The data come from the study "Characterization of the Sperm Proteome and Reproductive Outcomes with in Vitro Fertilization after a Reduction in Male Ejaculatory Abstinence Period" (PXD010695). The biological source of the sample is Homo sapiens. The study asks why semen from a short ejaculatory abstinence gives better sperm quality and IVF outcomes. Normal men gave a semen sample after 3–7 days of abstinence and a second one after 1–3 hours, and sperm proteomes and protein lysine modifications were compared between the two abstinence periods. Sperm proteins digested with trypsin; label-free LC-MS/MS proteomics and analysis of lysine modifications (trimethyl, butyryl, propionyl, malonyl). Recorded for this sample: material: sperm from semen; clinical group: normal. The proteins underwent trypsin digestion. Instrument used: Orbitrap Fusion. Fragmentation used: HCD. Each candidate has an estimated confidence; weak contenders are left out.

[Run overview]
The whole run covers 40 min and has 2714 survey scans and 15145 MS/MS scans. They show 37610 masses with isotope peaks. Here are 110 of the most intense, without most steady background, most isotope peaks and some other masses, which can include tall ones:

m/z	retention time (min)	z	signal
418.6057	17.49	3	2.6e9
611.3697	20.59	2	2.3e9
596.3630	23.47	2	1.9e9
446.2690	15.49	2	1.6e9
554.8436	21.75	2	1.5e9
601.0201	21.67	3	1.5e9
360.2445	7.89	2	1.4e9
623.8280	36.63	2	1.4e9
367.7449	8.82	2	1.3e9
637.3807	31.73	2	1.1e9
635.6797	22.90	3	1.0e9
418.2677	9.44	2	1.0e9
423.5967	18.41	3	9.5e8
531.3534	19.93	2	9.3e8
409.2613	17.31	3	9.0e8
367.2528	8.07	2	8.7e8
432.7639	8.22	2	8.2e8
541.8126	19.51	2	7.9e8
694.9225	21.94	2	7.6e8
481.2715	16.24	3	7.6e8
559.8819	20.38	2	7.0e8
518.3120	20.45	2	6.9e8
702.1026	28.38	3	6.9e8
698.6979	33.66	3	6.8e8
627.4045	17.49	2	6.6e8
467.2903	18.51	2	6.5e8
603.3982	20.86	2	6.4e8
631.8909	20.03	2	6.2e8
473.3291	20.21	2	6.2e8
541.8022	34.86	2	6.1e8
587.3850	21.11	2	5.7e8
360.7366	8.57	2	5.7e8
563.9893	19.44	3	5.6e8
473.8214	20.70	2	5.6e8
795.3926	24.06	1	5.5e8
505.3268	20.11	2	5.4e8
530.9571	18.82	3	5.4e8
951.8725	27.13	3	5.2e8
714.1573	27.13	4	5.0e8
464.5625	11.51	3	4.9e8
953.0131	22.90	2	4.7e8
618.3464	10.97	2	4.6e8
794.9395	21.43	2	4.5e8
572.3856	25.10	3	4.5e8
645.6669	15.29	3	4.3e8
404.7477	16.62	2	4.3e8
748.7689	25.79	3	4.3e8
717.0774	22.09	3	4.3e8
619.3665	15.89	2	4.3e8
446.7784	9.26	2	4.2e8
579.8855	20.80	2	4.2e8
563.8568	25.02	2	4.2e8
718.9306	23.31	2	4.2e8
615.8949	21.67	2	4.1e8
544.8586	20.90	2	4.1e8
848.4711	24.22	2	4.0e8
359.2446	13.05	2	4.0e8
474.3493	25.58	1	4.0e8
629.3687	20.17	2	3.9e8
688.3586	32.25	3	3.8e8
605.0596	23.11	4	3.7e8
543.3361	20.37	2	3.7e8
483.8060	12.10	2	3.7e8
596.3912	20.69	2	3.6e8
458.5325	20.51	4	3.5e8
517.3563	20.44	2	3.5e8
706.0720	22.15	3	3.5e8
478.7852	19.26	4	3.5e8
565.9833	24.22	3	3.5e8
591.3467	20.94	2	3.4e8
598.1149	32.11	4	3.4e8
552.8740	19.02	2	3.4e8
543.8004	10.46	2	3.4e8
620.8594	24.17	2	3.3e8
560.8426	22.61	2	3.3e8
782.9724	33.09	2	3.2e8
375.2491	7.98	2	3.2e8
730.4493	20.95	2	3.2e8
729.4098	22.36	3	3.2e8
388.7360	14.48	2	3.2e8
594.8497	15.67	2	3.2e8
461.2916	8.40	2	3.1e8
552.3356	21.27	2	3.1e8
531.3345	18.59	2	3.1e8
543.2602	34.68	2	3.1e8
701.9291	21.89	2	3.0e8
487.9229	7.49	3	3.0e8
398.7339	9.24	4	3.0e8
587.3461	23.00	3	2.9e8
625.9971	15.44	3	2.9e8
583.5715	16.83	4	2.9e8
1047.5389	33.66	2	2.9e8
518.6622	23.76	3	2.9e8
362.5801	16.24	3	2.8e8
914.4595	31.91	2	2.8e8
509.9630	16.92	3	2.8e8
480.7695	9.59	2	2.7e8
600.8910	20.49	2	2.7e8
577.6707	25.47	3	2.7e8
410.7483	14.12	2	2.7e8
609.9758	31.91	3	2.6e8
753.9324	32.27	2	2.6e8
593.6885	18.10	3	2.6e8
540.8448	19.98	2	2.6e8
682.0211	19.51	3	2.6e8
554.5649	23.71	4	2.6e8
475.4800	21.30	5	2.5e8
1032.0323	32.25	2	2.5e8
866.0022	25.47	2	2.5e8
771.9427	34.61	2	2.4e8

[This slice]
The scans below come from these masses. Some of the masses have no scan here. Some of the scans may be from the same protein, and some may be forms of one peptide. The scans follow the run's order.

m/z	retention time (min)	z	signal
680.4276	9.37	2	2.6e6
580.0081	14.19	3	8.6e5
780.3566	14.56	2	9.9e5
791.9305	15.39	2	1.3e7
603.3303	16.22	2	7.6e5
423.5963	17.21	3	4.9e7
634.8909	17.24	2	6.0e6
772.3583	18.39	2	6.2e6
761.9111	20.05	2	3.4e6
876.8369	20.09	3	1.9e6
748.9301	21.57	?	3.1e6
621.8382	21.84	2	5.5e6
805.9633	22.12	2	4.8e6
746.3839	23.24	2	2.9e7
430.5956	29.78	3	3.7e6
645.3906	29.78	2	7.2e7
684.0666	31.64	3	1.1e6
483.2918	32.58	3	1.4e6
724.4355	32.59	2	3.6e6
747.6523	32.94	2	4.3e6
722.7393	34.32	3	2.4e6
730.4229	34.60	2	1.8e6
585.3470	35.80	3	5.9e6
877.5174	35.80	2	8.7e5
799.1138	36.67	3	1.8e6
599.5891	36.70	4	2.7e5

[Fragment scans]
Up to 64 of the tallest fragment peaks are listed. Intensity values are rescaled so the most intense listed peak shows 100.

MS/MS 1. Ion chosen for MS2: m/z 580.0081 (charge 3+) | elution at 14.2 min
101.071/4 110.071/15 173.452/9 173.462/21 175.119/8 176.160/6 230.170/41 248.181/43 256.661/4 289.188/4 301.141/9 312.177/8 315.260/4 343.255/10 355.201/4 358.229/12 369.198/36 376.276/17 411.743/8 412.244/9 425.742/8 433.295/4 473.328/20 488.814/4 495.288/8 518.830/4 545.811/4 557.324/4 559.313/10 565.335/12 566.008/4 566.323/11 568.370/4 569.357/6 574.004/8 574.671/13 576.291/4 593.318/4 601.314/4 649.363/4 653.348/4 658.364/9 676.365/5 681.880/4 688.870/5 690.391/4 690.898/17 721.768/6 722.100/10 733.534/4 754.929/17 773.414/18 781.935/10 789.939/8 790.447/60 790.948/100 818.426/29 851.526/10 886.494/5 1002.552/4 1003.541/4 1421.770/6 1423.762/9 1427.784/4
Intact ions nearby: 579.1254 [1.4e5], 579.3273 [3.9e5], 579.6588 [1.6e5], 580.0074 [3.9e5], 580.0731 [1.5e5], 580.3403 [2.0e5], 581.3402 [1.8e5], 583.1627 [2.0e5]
Fragment ions:
376.276  y1 +K[TMT6plex]
733.534  y2 +K[TMT6plex]
518.830  y5++ +TAM
569.357  y6++ +T
690.898  y8++ +NE
358.229  b1 +[TMT6plex]-Q
601.314  b3 +NE
681.880  b8++
574.004  precursor-H2O+++
101.071  imm(Q)
230.170  whole tag
Peptide candidates: {"[TMT6plex]-QNETTAMK[TMT6plex]K[TMT6plex]": "fairly high"}
Protein: Calcium-binding and coiled-coil domain-containing protein 2 (CALCOCO2, Q13137)

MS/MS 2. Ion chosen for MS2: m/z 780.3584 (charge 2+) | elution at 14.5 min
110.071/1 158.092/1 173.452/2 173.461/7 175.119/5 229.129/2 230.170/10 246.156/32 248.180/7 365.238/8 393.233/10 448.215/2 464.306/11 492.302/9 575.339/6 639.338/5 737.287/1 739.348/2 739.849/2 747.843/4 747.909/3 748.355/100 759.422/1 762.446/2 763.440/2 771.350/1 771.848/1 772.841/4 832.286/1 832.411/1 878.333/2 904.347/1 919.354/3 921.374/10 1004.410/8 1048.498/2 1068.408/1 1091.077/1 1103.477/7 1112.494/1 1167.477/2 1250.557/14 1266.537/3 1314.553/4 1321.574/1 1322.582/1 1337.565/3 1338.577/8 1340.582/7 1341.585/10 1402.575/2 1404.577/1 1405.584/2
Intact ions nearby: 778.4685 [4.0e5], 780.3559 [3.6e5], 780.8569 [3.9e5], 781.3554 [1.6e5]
Fragment ions:
175.119  y1 +R
246.156  y2 +A
448.215  y4 +SD
737.287  y6 +C[Carbamidomethyl]E
921.374  y8 +PS
1068.408  y9 +M[Oxidation]
1167.477  y10 +V
393.233  b1 +[TMT6plex]-Y
492.302  b2 +V
639.338  b3 +M[Oxidation]
1112.494  b7
1314.553  b9 +SD
158.092  y1-NH3
229.129  y2-NH3
904.347  y8-NH3
1004.410  y9-CH4SO
1103.477  y10-CH4SO
575.339  b3-CH4SO
759.422  b5-CH4SO
1048.498  b7-CH4SO
1250.557  b9-CH4SO
365.238  a1
464.306  a2
748.355  precursor-CH4SO++
771.350  precursor-H2O++
771.848  precursor-NH3++
230.170  whole tag
Peptide candidates: {"[TMT6plex]-YVM[Oxidation]PSC[Carbamidomethyl]ESDAR": "high"}
Protein: SPARC-related modular calcium-binding protein 1 (SMOC1, Q9H4F8)

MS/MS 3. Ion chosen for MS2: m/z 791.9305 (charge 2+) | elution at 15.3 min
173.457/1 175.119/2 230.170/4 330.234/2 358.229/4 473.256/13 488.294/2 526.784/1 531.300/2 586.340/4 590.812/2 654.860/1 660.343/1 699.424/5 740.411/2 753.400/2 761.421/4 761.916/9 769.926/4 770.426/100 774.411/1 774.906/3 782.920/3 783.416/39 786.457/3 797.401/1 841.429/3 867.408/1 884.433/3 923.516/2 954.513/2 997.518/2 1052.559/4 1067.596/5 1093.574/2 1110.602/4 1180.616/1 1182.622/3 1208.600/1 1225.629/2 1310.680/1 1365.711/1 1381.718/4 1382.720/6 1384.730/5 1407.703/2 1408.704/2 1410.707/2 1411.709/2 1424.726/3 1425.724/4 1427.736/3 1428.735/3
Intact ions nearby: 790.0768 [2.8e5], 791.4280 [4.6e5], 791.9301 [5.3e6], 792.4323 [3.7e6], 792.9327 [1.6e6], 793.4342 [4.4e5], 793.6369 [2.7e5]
Fragment ions: none
Peptide candidates: not identified

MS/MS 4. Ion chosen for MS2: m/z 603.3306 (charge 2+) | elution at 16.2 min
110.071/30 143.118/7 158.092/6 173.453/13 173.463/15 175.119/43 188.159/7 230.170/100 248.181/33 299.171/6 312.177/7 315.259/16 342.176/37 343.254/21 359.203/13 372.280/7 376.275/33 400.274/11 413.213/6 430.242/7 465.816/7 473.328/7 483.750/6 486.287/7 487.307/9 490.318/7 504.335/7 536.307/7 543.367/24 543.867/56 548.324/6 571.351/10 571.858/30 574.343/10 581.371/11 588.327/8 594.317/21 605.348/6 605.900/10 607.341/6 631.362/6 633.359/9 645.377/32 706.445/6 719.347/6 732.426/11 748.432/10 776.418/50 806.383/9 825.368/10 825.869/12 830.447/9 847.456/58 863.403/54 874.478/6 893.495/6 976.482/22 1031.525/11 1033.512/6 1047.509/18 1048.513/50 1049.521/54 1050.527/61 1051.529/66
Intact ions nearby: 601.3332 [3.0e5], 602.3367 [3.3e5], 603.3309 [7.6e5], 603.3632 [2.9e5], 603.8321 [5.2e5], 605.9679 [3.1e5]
Fragment ions:
175.119  y1 +R
359.203  y3 +PS
430.242  y4 +A
719.347  y7 +SAM
806.383  y8 +S
863.403  y9 +G
343.254  b1 +[TMT6plex]-L
400.274  b2 +G
487.307  b3 +S
574.343  b4 +S
645.377  b5 +A
776.418  b6 +M
847.456  b7 +A
158.092  y1-NH3
342.176  y3-NH3
413.213  y4-NH3
315.259  a1
372.280  a2
594.317  precursor-H2O++
230.170  whole tag
Peptide candidates: {"[TMT6plex]-LGSSAMAPSR": "high"}
Protein: Isoform 2 of Triosephosphate isomerase (TPI1, P60174-3)

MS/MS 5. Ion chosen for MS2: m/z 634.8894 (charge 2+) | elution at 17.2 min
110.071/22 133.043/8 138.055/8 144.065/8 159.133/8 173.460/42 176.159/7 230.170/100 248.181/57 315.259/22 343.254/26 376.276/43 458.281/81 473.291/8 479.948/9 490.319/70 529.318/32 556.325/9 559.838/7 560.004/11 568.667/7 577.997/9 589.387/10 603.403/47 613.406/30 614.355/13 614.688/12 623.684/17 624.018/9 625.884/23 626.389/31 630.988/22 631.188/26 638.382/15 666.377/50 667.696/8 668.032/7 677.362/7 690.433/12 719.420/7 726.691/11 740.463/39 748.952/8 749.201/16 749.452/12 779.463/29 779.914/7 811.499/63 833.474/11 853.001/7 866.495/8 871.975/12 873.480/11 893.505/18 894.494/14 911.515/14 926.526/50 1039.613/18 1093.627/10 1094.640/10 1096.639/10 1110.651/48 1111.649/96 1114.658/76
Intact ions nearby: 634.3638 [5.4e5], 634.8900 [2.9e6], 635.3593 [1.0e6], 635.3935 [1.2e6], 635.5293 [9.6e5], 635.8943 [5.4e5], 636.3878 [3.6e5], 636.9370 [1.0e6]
Fragment ions:
376.276  y1 +K[TMT6plex]
490.319  y2 +N
603.403  y3 +L
740.463  y4 +H
811.499  y5 +A
926.526  y6 +D
343.254  b1 +[TMT6plex]-I
458.281  b2 +D
529.318  b3 +A
666.377  b4 +H
779.463  b5 +L
893.505  b6 +N
473.291  y2-NH3
315.259  a1
638.382  a4
625.884  precursor-H2O++
110.071  imm(H)
230.170  whole tag
626.389  precursor-H2O++ isotope
Peptide candidates: {"[TMT6plex]-IDAHLNK[TMT6plex]": "high"}
Protein: Ubiquitin-like modifier-activating enzyme 6 (UBA6, A0AVT1)

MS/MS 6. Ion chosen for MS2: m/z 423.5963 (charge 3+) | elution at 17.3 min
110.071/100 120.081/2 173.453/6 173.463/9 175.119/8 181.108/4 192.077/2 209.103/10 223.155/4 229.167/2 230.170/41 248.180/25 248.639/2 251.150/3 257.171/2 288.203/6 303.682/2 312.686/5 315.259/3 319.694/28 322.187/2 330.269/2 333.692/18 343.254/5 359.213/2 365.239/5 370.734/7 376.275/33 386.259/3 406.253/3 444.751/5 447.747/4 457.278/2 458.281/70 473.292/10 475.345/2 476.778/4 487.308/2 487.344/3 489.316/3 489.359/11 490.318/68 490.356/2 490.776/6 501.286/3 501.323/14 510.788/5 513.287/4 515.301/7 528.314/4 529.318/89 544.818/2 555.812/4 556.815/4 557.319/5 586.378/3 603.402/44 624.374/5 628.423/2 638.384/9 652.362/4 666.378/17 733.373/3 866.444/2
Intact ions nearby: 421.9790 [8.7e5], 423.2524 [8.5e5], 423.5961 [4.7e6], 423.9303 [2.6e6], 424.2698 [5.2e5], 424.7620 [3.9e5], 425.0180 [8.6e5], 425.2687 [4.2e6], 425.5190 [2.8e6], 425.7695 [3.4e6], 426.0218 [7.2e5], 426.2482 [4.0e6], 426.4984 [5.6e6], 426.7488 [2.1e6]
The same neutral mass as scan 5, in a different charge state and at about the same time. Shared peaks include that scan's b1, b2, b3, b4, y1, y2 and y3.
Fragment ions:
376.275  y1 +K[TMT6plex]
490.318  y2 +N
603.402  y3 +L
370.734  y4++ +H
406.253  y5++ +A
343.254  b1 +[TMT6plex]-I
458.281  b2 +D
529.318  b3 +A
666.378  b4 +H
333.692  b4++
473.292  y2-NH3
586.378  y3-NH3
315.259  a1
501.323  a3
638.384  a4
181.108  int(AH-CO)
209.103  int(AH)
223.155  int(HL-CO)
251.150  int(HL)
322.187  int(AHL)
110.071  imm(H)
230.170  whole tag
Peptide candidates: {"[TMT6plex]-IDAHLNK[TMT6plex]": "high"}
Protein: Ubiquitin-like modifier-activating enzyme 6 (UBA6, A0AVT1)

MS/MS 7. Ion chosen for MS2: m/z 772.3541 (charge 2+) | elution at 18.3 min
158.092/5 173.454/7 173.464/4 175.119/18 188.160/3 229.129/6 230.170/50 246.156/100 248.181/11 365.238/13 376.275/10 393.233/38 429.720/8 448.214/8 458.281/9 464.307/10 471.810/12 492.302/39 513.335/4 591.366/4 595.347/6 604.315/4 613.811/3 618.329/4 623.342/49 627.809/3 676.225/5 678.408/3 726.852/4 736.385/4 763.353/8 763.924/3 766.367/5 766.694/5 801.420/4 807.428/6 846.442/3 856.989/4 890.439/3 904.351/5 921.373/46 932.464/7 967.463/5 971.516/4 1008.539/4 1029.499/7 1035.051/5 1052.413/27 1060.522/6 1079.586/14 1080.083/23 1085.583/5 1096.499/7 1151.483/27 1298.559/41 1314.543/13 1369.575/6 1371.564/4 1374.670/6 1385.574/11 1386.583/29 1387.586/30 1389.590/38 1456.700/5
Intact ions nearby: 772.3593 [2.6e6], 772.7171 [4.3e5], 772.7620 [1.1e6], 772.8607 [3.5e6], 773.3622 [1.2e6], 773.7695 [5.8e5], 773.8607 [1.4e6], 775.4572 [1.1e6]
Relative to scan 2, this peptide measures about 16.01 Da lighter. The peaks in common include scan 2's b1, b2, y1, y2, y4 and y8. Moved by the same mass: scan 2's b3 to 623.342, b7 to 1096.499, b9 to 1298.559, y9 to 1052.413, y10 to 1151.483.
Fragment ions:
175.119  y1 +R
246.156  y2 +A
448.214  y4 +SD
921.373  y8
1052.413  y9 +M
1151.483  y10 +V
393.233  b1 +[TMT6plex]-Y
492.302  b2 +V
623.342  b3 +M
807.428  b5 +PS
967.463  b6 +C[Carbamidomethyl]
1096.499  b7 +E
1298.559  b9 +SD
158.092  y1-NH3
229.129  y2-NH3
904.351  y8-NH3
365.238  a1
464.307  a2
595.347  a3
763.353  precursor-H2O++
676.225  int(PSC[Carbamidomethyl]ESD)
230.170  whole tag
Peptide candidates: {"[TMT6plex]-YVMPSC[Carbamidomethyl]ESDAR": "fairly high"}
Protein: SPARC-related modular calcium-binding protein 1 (SMOC1, Q9H4F8)

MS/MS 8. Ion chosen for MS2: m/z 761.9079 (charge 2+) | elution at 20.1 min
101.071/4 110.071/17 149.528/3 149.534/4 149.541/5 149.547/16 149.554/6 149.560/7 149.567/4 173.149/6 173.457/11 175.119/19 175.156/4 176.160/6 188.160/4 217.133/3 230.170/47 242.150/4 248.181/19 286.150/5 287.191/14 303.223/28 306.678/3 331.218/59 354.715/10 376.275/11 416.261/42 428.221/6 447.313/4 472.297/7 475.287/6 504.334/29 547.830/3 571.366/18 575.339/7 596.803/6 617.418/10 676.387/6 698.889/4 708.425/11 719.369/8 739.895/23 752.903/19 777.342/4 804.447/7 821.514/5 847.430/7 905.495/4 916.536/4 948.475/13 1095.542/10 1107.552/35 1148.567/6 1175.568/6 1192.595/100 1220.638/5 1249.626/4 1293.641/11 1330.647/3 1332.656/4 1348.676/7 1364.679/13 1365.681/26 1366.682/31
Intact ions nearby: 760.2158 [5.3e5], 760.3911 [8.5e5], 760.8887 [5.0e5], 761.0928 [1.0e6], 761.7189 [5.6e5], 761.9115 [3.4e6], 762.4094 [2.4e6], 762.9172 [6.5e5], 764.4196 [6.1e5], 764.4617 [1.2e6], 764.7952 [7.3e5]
Fragment ions:
175.119  y1 +R
416.261  y3 +LQ
719.369  y6 +TSD
847.430  y7 +Q
948.475  y8 +T
1095.542  y9 +F
1192.595  y10 +P
596.803  y10++
331.218  b1 +[TMT6plex]-T
575.339  b3 +PF
676.387  b4 +T
804.447  b5 +Q
905.495  b6 +T
1107.552  b8 +SD
1220.638  b9 +L
286.150  y2-NH3
1175.568  y10-NH3
303.223  a1
752.903  precursor-H2O++
242.150  int(LQ)
101.071  imm(Q)
230.170  whole tag
Peptide candidates: {"[TMT6plex]-TPFTQTSDLQR": "high"}
Protein: Uncharacterized protein SPEM3 (SPEM3, A0A1B0GUW6)
Another precursor seems to contribute: [TMT6plex]-EIVHIQAGQC[Carbamidomethyl]GNQIGAK[TMT6plex] [z=3] - y1 376.275, y2 447.313, b2 472.297, y3 504.334, b3 571.366, y4 617.418, b4 708.425, b5 821.514, y7 916.536

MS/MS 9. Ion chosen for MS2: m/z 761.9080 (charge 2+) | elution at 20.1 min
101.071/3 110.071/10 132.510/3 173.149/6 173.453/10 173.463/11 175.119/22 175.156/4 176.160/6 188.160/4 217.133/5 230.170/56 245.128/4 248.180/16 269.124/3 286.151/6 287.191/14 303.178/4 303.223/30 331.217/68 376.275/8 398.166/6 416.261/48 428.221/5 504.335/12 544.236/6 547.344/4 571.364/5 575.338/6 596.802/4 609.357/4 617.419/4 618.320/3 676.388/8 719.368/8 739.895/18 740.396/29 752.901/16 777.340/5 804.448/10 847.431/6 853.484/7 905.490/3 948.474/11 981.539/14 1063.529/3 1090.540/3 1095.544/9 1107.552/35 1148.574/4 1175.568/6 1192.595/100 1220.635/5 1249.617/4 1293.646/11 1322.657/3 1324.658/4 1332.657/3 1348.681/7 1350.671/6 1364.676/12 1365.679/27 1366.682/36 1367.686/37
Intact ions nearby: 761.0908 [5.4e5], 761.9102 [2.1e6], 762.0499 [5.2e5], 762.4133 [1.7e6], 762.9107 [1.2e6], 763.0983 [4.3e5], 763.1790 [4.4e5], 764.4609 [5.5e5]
The same precursor as scan 8 and at about the same time. Recurring here: that scan's y1, y3, y6, y7, y8, y9, y10 and y10++.
Fragment ions:
175.119  y1 +R
303.178  y2 +Q
416.261  y3 +L
618.320  y5 +SD
719.368  y6 +T
847.431  y7 +Q
948.474  y8 +T
1095.544  y9 +F
1192.595  y10 +P
596.802  y10++
331.217  b1 +[TMT6plex]-T
575.338  b3 +PF
676.388  b4 +T
804.448  b5 +Q
905.490  b6 +T
1107.552  b8 +SD
1220.635  b9 +L
286.151  y2-NH3
1175.568  y10-NH3
303.223  a1
547.344  a3
752.901  precursor-H2O++
217.133  int(PF-CO)
245.128  int(PF)
101.071  imm(Q)
230.170  whole tag
Peptide candidates: {"[TMT6plex]-TPFTQTSDLQR": "high"}
Protein: Uncharacterized protein SPEM3 (SPEM3, A0A1B0GUW6)

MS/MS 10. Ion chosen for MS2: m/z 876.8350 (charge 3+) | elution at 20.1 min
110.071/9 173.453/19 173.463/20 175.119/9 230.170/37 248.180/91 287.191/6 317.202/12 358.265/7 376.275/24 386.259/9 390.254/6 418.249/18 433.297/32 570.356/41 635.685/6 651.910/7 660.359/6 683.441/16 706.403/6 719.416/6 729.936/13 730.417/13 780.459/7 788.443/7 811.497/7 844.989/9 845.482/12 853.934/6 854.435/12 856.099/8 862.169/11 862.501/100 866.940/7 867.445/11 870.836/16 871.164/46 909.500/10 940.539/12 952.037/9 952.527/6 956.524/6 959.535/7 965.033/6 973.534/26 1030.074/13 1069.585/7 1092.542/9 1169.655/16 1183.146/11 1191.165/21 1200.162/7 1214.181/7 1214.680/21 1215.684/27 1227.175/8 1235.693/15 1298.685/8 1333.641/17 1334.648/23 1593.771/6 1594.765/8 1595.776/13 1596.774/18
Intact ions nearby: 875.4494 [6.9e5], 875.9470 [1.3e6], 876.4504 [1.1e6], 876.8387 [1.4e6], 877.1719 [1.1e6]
Fragment ions: none
Peptide candidates: no peptide assigned

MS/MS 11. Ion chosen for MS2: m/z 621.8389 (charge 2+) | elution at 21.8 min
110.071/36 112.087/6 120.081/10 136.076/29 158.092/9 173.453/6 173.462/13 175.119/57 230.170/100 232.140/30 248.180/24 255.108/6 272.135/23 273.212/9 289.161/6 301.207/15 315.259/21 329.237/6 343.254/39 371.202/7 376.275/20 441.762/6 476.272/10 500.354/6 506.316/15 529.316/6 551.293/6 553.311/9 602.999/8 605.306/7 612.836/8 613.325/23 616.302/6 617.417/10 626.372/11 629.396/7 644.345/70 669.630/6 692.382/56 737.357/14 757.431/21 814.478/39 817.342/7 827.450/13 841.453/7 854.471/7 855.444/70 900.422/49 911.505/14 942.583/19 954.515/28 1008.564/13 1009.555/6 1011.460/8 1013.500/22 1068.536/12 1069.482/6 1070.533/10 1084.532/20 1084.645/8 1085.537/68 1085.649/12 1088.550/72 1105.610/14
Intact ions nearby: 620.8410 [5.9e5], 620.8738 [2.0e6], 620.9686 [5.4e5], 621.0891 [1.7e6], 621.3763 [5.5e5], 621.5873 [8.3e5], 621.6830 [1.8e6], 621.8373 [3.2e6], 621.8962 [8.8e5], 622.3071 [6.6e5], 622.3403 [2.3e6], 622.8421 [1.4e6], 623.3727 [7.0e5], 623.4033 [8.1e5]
Fragment ions:
175.119  y1 +R
289.161  y2 +N
551.293  y4 +YV
737.357  y6 +DA
900.422  y7 +Y
343.254  b1 +[TMT6plex]-L
506.316  b2 +Y
692.382  b4 +DA
855.444  b5 +Y
954.515  b6 +V
158.092  y1-NH3
272.135  y2-NH3
371.202  y3-NH3
605.306  y5-NH3
315.259  a1
827.450  a5
612.836  precursor-H2O++
613.325  precursor-NH3++
112.087  imm(R-NH3)
136.076  imm(Y)
230.170  whole tag
Peptide candidates: {"[TMT6plex]-LYDAYVNR": "high"}
Protein: EF-hand calcium-binding domain-containing protein 3 (EFCAB3, Q8N7B9)

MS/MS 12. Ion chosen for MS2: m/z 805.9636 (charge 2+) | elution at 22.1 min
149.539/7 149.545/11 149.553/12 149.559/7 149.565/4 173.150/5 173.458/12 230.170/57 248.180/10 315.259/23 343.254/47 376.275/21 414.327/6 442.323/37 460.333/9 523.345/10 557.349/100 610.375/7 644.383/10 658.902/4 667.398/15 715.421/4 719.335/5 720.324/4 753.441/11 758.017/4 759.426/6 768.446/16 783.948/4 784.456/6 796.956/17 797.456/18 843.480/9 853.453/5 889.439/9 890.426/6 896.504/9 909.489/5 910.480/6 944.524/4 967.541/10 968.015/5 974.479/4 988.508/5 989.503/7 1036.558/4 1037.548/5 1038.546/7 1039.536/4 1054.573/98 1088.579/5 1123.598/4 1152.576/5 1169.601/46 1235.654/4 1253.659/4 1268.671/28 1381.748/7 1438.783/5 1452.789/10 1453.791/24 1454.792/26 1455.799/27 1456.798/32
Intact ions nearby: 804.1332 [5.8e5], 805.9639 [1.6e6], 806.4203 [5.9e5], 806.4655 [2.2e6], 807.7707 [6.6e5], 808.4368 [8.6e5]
Fragment ions:
376.275  y1 +K[TMT6plex]
523.345  y2 +F
610.375  y3 +S
667.398  y4 +G
768.446  y5 +T
896.504  y6 +Q
967.541  y7 +A
1054.573  y8 +S
1169.601  y9 +N[Deamidated]
1268.671  y10 +V
343.254  b1 +[TMT6plex]-I
442.323  b2 +V
557.349  b3 +N[Deamidated]
644.383  b4 +S
715.421  b5 +A
843.480  b6 +Q
944.524  b7 +T
1088.579  b9 +GS
1235.654  b10 +F
1036.558  y8-H2O
1037.548  y8-NH3
1152.576  y9-NH3
315.259  a1
414.327  a2
796.956  precursor-H2O++
797.456  precursor-NH3++
230.170  whole tag
Peptide candidates: {"[TMT6plex]-IVN[Deamidated]SAQTGSFK[TMT6plex]": "high"}
Protein: ATP synthase F(0) complex subunit g, mitochondrial (ATP5MG, O75964)

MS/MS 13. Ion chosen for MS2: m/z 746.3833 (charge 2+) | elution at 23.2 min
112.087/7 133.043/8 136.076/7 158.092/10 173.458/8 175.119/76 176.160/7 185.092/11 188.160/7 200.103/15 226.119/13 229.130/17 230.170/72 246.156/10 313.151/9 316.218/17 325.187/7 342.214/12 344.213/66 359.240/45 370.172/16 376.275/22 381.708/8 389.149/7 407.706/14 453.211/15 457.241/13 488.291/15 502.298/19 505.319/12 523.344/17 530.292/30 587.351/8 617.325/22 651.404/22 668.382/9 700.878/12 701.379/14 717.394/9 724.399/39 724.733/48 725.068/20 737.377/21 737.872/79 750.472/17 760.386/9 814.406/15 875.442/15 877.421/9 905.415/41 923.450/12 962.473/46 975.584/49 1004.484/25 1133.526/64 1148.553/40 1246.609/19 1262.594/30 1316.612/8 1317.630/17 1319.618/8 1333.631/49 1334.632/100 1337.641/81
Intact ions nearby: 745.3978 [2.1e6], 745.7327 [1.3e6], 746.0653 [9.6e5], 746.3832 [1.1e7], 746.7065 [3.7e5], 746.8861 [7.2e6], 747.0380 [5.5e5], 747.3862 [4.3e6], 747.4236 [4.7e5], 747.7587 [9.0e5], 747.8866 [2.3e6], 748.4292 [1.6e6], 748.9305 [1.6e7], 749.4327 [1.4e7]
Fragment ions:
175.119  y1 +R
246.156  y2 +A
359.240  y3 +L
587.351  y5 +VE
875.442  y7 +QC[Carbamidomethyl]
962.473  y8 +S
1148.553  y9 +W
344.213  b1 +[TMT6plex]-N
530.292  b2 +W
617.325  b3 +S
905.415  b5 +QC[Carbamidomethyl]
1004.484  b6 +V
1133.526  b7 +E
1246.609  b8 +L
158.092  y1-NH3
229.130  y2-NH3
342.214  y3-NH3
316.218  a1
502.298  a2
877.421  a5
737.377  precursor-H2O++
737.872  precursor-NH3++
389.149  int(C[Carbamidomethyl]VE)
112.087  imm(R-NH3)
133.043  imm(C(cam))
230.170  whole tag
Peptide candidates: {"[TMT6plex]-NWSQC[Carbamidomethyl]VELAR": "high"}
Protein: Ubiquitin-like modifier-activating enzyme 6 (UBA6, A0AVT1)

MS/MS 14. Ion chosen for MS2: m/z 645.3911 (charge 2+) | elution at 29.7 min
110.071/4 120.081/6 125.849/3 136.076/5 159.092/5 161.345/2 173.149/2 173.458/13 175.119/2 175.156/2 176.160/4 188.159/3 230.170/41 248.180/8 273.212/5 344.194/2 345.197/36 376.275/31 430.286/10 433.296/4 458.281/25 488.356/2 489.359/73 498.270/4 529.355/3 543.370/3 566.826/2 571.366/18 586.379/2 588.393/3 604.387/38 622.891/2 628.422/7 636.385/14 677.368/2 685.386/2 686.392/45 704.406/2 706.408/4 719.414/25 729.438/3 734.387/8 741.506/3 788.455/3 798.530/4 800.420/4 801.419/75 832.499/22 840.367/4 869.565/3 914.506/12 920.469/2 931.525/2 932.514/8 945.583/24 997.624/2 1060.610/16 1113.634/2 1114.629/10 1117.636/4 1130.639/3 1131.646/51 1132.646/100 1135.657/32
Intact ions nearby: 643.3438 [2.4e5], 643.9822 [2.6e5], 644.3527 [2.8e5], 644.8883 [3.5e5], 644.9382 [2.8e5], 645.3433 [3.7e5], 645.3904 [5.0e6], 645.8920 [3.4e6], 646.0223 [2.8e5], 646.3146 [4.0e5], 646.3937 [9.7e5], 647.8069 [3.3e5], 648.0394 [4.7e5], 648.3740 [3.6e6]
Fragment ions:
376.275  y1 +K[TMT6plex]
489.359  y2 +L
604.387  y3 +D
719.414  y4 +D
832.499  y5 +L
945.583  y6 +L
345.197  b1 +[TMT6plex]-D
458.281  b2 +L
571.366  b3 +L
686.392  b4 +D
801.419  b5 +D
914.506  b6 +L
586.379  y3-H2O
430.286  a2
543.370  a3
636.385  precursor-H2O++
230.170  whole tag
Peptide candidates: {"[TMT6plex]-DLLDDLK[TMT6plex]": "low", "[TMT6plex]-DLIDDLK[TMT6plex]": "low"}
Mass alone cannot separate the I and L versions.
Protein: Annexin A5 (ANXA5, P08758) (or a close relative)

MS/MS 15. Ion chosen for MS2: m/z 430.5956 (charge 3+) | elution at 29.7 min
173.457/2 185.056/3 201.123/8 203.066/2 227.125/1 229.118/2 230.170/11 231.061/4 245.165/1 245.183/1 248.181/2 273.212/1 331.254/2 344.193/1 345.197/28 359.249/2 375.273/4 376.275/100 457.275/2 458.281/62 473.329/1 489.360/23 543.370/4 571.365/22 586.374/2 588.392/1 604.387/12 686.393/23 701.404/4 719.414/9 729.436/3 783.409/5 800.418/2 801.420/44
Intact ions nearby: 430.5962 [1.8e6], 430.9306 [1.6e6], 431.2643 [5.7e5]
Fragment ions:
376.275  y1 +K[TMT6plex]
489.360  y2 +L
245.183  y2++
604.387  y3 +D
719.414  y4 +D
345.197  b1 +[TMT6plex]-D
458.281  b2 +L
571.365  b3 +L
686.393  b4 +D
801.420  b5 +D
359.249  y1-NH3
586.374  y3-H2O
701.404  y4-H2O
783.409  b5-H2O
543.370  a3
201.123  int(LD-CO)
203.066  int(DD-CO)
229.118  int(LD)
231.061  int(DD)
230.170  whole tag
Peptide candidates: {"[TMT6plex]-DLLDDLK[TMT6plex]": "low", "[TMT6plex]-DLIDDLK[TMT6plex]": "low"}
Mass alone cannot separate the I and L versions.
Protein: Annexin A5 (ANXA5, P08758) (or a close relative)

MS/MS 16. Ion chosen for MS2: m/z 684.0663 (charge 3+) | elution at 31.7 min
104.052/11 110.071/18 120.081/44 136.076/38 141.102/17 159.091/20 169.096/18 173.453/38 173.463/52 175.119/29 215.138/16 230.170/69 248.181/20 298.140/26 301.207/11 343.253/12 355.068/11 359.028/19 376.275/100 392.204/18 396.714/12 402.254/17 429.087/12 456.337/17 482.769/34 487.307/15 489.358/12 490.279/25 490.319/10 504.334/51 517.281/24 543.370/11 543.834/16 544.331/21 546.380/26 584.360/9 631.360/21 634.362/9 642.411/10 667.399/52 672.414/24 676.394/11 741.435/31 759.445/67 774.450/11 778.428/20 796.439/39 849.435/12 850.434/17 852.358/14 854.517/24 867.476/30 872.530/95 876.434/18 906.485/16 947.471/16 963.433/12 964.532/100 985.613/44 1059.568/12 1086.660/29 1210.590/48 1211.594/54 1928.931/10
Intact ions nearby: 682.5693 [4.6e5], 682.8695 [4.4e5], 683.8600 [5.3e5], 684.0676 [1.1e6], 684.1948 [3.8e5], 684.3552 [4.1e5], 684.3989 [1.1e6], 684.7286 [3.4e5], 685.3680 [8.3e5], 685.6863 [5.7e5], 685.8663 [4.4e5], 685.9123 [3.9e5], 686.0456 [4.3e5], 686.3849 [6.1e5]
Fragment ions:
376.275  y1 +K[TMT6plex]
504.334  y2 +Q
667.399  y3 +Y
796.439  y4 +E
867.476  y5 +A
964.532  y6 +P
482.769  y6++
343.253  b1 +[TMT6plex]-I
456.337  b2 +L
543.370  b3 +S
672.414  b4 +E
759.445  b5 +S
872.530  b6 +L
985.613  b7 +L
1086.660  b8 +T
487.307  y2-NH3
778.428  y4-H2O
741.435  b5-H2O
854.517  b6-H2O
141.102  int(PA-CO)
169.096  int(PA)
215.138  int(LT)
298.140  int(PAE)
136.076  imm(Y)
230.170  whole tag
Peptide candidates: {"[TMT6plex]-ILSESLLTPAEYQK[TMT6plex]": "high"}
Protein: Protein GREB1 (GREB1, Q4ZG55)

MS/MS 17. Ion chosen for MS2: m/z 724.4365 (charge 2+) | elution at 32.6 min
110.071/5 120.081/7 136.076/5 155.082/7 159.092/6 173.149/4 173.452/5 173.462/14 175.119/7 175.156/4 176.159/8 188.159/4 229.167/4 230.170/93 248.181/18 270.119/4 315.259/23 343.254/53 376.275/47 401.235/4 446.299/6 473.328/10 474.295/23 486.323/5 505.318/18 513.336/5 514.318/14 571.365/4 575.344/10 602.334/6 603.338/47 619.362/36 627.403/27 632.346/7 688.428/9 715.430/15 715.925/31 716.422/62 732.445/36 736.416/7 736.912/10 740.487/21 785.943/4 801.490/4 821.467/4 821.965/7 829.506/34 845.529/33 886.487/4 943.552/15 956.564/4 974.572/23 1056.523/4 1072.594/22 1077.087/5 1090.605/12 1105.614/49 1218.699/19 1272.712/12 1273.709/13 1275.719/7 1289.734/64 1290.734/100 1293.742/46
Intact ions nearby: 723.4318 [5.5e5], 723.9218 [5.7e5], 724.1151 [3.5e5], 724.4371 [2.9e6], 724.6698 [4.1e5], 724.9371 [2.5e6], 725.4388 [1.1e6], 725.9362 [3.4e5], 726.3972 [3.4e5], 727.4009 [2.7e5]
Fragment ions:
376.275  y1 +K[TMT6plex]
505.318  y2 +E
619.362  y3 +N
732.445  y4 +L
845.529  y5 +L
974.572  y6 +E
1105.614  y7 +M
343.254  b1 +[TMT6plex]-L
474.295  b2 +M
603.338  b3 +E
716.422  b4 +L
829.506  b5 +L
943.552  b6 +N
1072.594  b7 +E
602.334  y3-NH3
956.564  y6-H2O
315.259  a1
446.299  a2
575.344  a3
688.428  a4
715.430  precursor-H2O++
715.925  precursor-NH3++
230.170  whole tag
Peptide candidates: {"[TMT6plex]-LMELLNEK[TMT6plex]": "high"}
Protein: DEP domain-containing mTOR-interacting protein (DEPTOR, Q8TB45)

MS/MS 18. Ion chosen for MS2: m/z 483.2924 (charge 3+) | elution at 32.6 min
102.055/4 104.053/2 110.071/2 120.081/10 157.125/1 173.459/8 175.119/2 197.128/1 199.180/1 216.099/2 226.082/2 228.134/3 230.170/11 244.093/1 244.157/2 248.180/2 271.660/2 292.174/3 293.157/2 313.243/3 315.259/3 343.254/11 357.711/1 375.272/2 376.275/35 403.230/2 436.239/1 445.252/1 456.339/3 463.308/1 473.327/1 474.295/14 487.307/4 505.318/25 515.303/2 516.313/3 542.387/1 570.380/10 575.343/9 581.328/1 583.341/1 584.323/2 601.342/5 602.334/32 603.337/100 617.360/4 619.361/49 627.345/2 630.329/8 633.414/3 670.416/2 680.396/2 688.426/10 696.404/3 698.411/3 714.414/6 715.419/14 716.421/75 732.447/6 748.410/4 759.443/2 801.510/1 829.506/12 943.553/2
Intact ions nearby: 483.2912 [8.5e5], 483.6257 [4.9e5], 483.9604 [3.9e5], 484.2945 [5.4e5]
Same neutral mass as scan 17, at another charge and at about the same time. The peaks in common include scan 17's b3, b4, b5, b6, y1, y2, y3 and y4.
Fragment ions:
376.275  y1 +K[TMT6plex]
505.318  y2 +E
619.361  y3 +N
732.447  y4 +L
343.254  b1 +[TMT6plex]-L
474.295  b2 +M
603.337  b3 +E
716.421  b4 +L
829.506  b5 +L
943.553  b6 +N
487.307  y2-H2O
244.157  y2-H2O++
602.334  y3-NH3
715.419  y4-NH3
698.411  b4-H2O
315.259  a1
575.343  a3
688.426  a4
801.510  a5
216.099  int(NE-CO)
226.082  int(NE-H2O)
228.134  int(LN)
244.093  int(NE)
102.055  imm(E)
104.053  imm(M)
230.170  whole tag
Peptide candidates: {"[TMT6plex]-LMELLNEK[TMT6plex]": "high"}
Protein: DEP domain-containing mTOR-interacting protein (DEPTOR, Q8TB45)

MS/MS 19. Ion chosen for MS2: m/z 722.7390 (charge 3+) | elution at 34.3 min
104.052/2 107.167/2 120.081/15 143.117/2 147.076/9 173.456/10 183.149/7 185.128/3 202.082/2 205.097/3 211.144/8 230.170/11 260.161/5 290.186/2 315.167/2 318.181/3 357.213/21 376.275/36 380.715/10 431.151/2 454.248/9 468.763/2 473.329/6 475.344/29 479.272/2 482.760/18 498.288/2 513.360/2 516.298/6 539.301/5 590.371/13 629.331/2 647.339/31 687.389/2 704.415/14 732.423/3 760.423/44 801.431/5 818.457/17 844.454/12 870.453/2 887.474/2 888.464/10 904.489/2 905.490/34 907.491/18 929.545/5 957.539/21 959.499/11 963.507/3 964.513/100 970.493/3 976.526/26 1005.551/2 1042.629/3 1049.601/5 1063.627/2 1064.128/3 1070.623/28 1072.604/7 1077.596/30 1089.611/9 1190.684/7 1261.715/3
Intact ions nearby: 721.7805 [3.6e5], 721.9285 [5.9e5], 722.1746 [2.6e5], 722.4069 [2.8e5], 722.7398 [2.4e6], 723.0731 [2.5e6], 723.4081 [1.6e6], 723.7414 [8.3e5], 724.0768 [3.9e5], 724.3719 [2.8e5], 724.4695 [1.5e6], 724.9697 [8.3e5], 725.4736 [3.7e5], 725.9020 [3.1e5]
Fragment ions:
376.275  y1 +K[TMT6plex]
475.344  y2 +V
590.371  y3 +D
704.415  y4 +N
818.457  y5 +N
905.490  y6 +S
976.526  y7 +A
1089.611  y8 +L
516.298  b3 +[TMT6plex]-NAT
647.339  b4 +M
760.423  b5 +I
907.491  b6 +F
964.513  b7 +G
1077.596  b8 +I
1190.684  b9 +L
1261.715  b10 +A
687.389  y4-NH3
801.431  y5-NH3
887.474  y6-H2O
888.464  y6-NH3
959.499  y7-NH3
498.288  b3-H2O
629.331  b4-H2O
732.423  a5
1049.601  a8
185.128  int(LA)
202.082  int(SN)
205.097  int(FG)
318.181  int(IFG)
431.151  int(SNND)
104.052  imm(M)
120.081  imm(F)
230.170  whole tag
Peptide candidates: {"[TMT6plex]-NATMIFGILASNNDVK[TMT6plex]": "high"}
Protein: Armadillo repeat-containing protein 3 (ARMC3, Q5W041)

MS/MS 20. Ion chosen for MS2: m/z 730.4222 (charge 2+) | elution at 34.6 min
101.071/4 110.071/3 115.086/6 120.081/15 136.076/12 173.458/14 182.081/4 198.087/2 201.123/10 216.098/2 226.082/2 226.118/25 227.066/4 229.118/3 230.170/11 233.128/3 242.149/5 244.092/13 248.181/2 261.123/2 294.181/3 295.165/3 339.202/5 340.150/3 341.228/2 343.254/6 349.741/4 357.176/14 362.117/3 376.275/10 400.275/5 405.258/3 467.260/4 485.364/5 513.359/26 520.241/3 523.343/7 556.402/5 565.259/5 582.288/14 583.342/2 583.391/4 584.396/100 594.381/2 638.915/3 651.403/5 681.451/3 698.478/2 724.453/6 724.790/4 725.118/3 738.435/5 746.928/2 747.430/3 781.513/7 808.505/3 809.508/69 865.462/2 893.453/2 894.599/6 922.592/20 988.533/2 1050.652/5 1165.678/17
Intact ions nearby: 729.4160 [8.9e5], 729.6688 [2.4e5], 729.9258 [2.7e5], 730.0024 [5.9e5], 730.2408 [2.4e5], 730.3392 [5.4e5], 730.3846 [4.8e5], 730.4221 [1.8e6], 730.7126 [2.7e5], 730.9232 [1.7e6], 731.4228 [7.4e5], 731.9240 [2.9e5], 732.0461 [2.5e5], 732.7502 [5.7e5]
Fragment ions:
182.081  y1 +Y
295.165  y2 +L
343.254  b1 +[TMT6plex]-L
400.275  b2 +G
513.359  b3 +L
584.396  b4 +A
681.451  b5 +P
809.508  b6 +Q
922.592  b7 +I
1050.652  b8 +Q
1165.678  b9 +D
520.241  y4-H2O
485.364  a3
556.402  a4
781.513  a6
894.599  a7
201.123  int(DL-CO)
216.098  int(QD-CO)
226.118  int(PQ)
229.118  int(DL)
242.149  int(QI)
244.092  int(QD)
339.202  int(PQI)
357.176  int(IQD)
467.260  int(PQIQ)
582.288  int(PQIQD)
101.071  imm(Q)
136.076  imm(Y)
230.170  whole tag
Peptide candidates: {"[TMT6plex]-LGLAPQIQDLY": "high"}
Protein: Ras GTPase-activating-like protein IQGAP1 (IQGAP1, P46940)

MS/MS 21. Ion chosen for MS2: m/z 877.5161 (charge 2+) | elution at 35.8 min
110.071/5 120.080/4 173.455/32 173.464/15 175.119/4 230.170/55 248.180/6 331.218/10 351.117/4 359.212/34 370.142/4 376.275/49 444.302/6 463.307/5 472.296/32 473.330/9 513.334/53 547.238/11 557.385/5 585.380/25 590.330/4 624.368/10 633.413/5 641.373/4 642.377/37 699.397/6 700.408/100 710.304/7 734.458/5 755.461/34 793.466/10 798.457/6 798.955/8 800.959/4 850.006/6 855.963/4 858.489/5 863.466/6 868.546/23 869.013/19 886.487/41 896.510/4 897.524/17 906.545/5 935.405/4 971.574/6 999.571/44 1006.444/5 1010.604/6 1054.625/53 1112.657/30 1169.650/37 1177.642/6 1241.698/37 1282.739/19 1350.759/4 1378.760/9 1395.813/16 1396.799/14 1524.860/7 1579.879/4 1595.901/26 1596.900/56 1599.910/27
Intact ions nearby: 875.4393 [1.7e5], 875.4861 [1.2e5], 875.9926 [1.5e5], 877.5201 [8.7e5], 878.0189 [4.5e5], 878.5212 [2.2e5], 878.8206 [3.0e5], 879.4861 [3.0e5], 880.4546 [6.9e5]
Fragment ions:
376.275  y1 +K[TMT6plex]
513.334  y2 +H
642.377  y3 +E
755.461  y4 +I
868.546  y5 +L
1054.625  y6 +W
1169.650  y7 +D
1282.739  y8 +I
1395.813  y9 +L
359.212  b1 +[TMT6plex]-E
472.296  b2 +L
585.380  b3 +I
700.408  b4 +D
886.487  b5 +W
999.571  b6 +L
1112.657  b7 +I
1241.698  b8 +E
1378.760  b9 +H
624.368  y3-H2O
331.218  a1
444.302  a2
557.385  a3
858.489  a5
971.574  a6
1350.759  a9
110.071  imm(H)
230.170  whole tag
Peptide candidates: {"[TMT6plex]-ELIDWLIEHK[TMT6plex]": "high"}
Protein: DEP domain-containing mTOR-interacting protein (DEPTOR, Q8TB45)

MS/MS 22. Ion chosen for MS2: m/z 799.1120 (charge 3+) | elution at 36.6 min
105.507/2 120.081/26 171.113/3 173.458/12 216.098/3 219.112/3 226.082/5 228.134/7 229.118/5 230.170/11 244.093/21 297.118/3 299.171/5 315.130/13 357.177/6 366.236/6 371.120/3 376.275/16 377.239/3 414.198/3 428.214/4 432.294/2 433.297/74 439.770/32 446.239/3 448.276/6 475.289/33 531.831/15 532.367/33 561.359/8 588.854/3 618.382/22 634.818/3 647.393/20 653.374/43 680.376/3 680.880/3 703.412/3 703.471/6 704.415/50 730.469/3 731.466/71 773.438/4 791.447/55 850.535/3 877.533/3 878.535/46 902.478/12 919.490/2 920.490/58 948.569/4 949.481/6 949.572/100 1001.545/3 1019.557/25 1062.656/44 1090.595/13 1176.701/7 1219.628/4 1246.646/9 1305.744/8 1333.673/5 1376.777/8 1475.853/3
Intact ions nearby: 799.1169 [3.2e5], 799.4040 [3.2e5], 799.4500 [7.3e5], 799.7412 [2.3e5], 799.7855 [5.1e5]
Fragment ions:
376.275  y1 +K[TMT6plex]
433.297  y2 +G
532.367  y3 +V
647.393  y4 +D
704.415  y5 +G
791.447  y6 +S
920.490  y7 +E
1019.557  y8 +V
1090.595  y9 +A
1219.628  y10 +E
1333.673  y11 +N
377.239  b1 +[TMT6plex]-F
448.276  b2 +A
561.359  b3 +L
618.382  b4 +G
731.466  b5 +I
878.535  b6 +F
949.572  b7 +A
1062.656  b8 +I
1176.701  b9 +N
1305.744  b10 +E
1376.777  b11 +A
1475.853  b12 +V
773.438  y6-H2O
902.478  y7-H2O
1001.545  y8-H2O
703.471  a5
850.535  a6
171.113  int(LG)
216.098  int(NE-CO)
219.112  int(FA)
226.082  int(NE-H2O)
228.134  int(IN)
229.118  int(VE)
244.093  int(NE)
297.118  int(NEA-H2O)
299.171  int(AIN)
315.130  int(NEA)
357.177  int(INE)
414.198  int(NEAV)
428.214  int(AINE)
446.239  int(FAIN)
120.081  imm(F)
230.170  whole tag
Peptide candidates: {"[TMT6plex]-FALGIFAINEAVESGDVGK[TMT6plex]": "high"}
Protein: Ras GTPase-activating-like protein IQGAP1 (IQGAP1, P46940)

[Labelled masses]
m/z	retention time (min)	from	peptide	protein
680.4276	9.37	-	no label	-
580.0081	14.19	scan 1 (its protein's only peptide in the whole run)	[TMT6plex]-QNETTAMK[TMT6plex]K[TMT6plex]	CALCOCO2 (rests on one peptide)
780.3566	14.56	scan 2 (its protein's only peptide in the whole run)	[TMT6plex]-YVM[Oxidation]PSC[Carbamidomethyl]ESDAR	SMOC1 (rests on one peptide)
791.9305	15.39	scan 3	no label	-
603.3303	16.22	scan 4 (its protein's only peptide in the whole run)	[TMT6plex]-LGSSAMAPSR	TPI1 (rests on one peptide)
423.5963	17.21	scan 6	[TMT6plex]-IDAHLNK[TMT6plex]	UBA6
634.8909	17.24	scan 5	[TMT6plex]-IDAHLNK[TMT6plex]	UBA6
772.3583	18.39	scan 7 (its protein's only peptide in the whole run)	[TMT6plex]-YVMPSC[Carbamidomethyl]ESDAR	SMOC1 (rests on one peptide)
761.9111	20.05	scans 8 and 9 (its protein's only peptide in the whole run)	[TMT6plex]-TPFTQTSDLQR	SPEM3 (rests on one peptide)
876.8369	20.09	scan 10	no label	-
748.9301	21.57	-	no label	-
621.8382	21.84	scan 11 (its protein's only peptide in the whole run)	[TMT6plex]-LYDAYVNR	EFCAB3 (rests on one peptide)
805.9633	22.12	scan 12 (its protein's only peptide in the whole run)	[TMT6plex]-IVN[Deamidated]SAQTGSFK[TMT6plex]	ATP5MG (rests on one peptide)
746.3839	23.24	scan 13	[TMT6plex]-NWSQC[Carbamidomethyl]VELAR	UBA6
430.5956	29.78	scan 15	[TMT6plex]-DLLDDLK[TMT6plex] (I or L uncertain)	ANXA5 (or a close relative)
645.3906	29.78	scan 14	[TMT6plex]-DLLDDLK[TMT6plex] (I or L uncertain)	ANXA5 (or a close relative)
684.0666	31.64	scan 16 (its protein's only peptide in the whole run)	[TMT6plex]-ILSESLLTPAEYQK[TMT6plex]	GREB1 (rests on one peptide)
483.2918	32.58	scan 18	[TMT6plex]-LMELLNEK[TMT6plex]	DEPTOR
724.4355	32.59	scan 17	[TMT6plex]-LMELLNEK[TMT6plex]	DEPTOR
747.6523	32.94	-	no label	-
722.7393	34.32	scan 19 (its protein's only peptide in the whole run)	[TMT6plex]-NATMIFGILASNNDVK[TMT6plex]	ARMC3 (rests on one peptide)
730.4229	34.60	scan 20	[TMT6plex]-LGLAPQIQDLY	IQGAP1
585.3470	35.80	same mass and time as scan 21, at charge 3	[TMT6plex]-ELIDWLIEHK[TMT6plex]	DEPTOR
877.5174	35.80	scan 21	[TMT6plex]-ELIDWLIEHK[TMT6plex]	DEPTOR
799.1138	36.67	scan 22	[TMT6plex]-FALGIFAINEAVESGDVGK[TMT6plex]	IQGAP1
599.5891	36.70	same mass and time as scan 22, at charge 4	[TMT6plex]-FALGIFAINEAVESGDVGK[TMT6plex]	IQGAP1

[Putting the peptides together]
- Scans 5, 6 and 13: 2 peptides of Ubiquitin-like modifier-activating enzyme 6 (UBA6, A0AVT1). These scans cover residues 538-544 and 695-704 of its 1052 residues.
- Scans 17, 18 and 21: 2 peptides of DEP domain-containing mTOR-interacting protein (DEPTOR, Q8TB45). These scans cover residues 68-77 and 227-234 of its 409 residues.
- Scans 20 and 22: 2 peptides of Ras GTPase-activating-like protein IQGAP1 (IQGAP1, P46940). These scans cover residues 162-172 and 623-641 of its 1657 residues.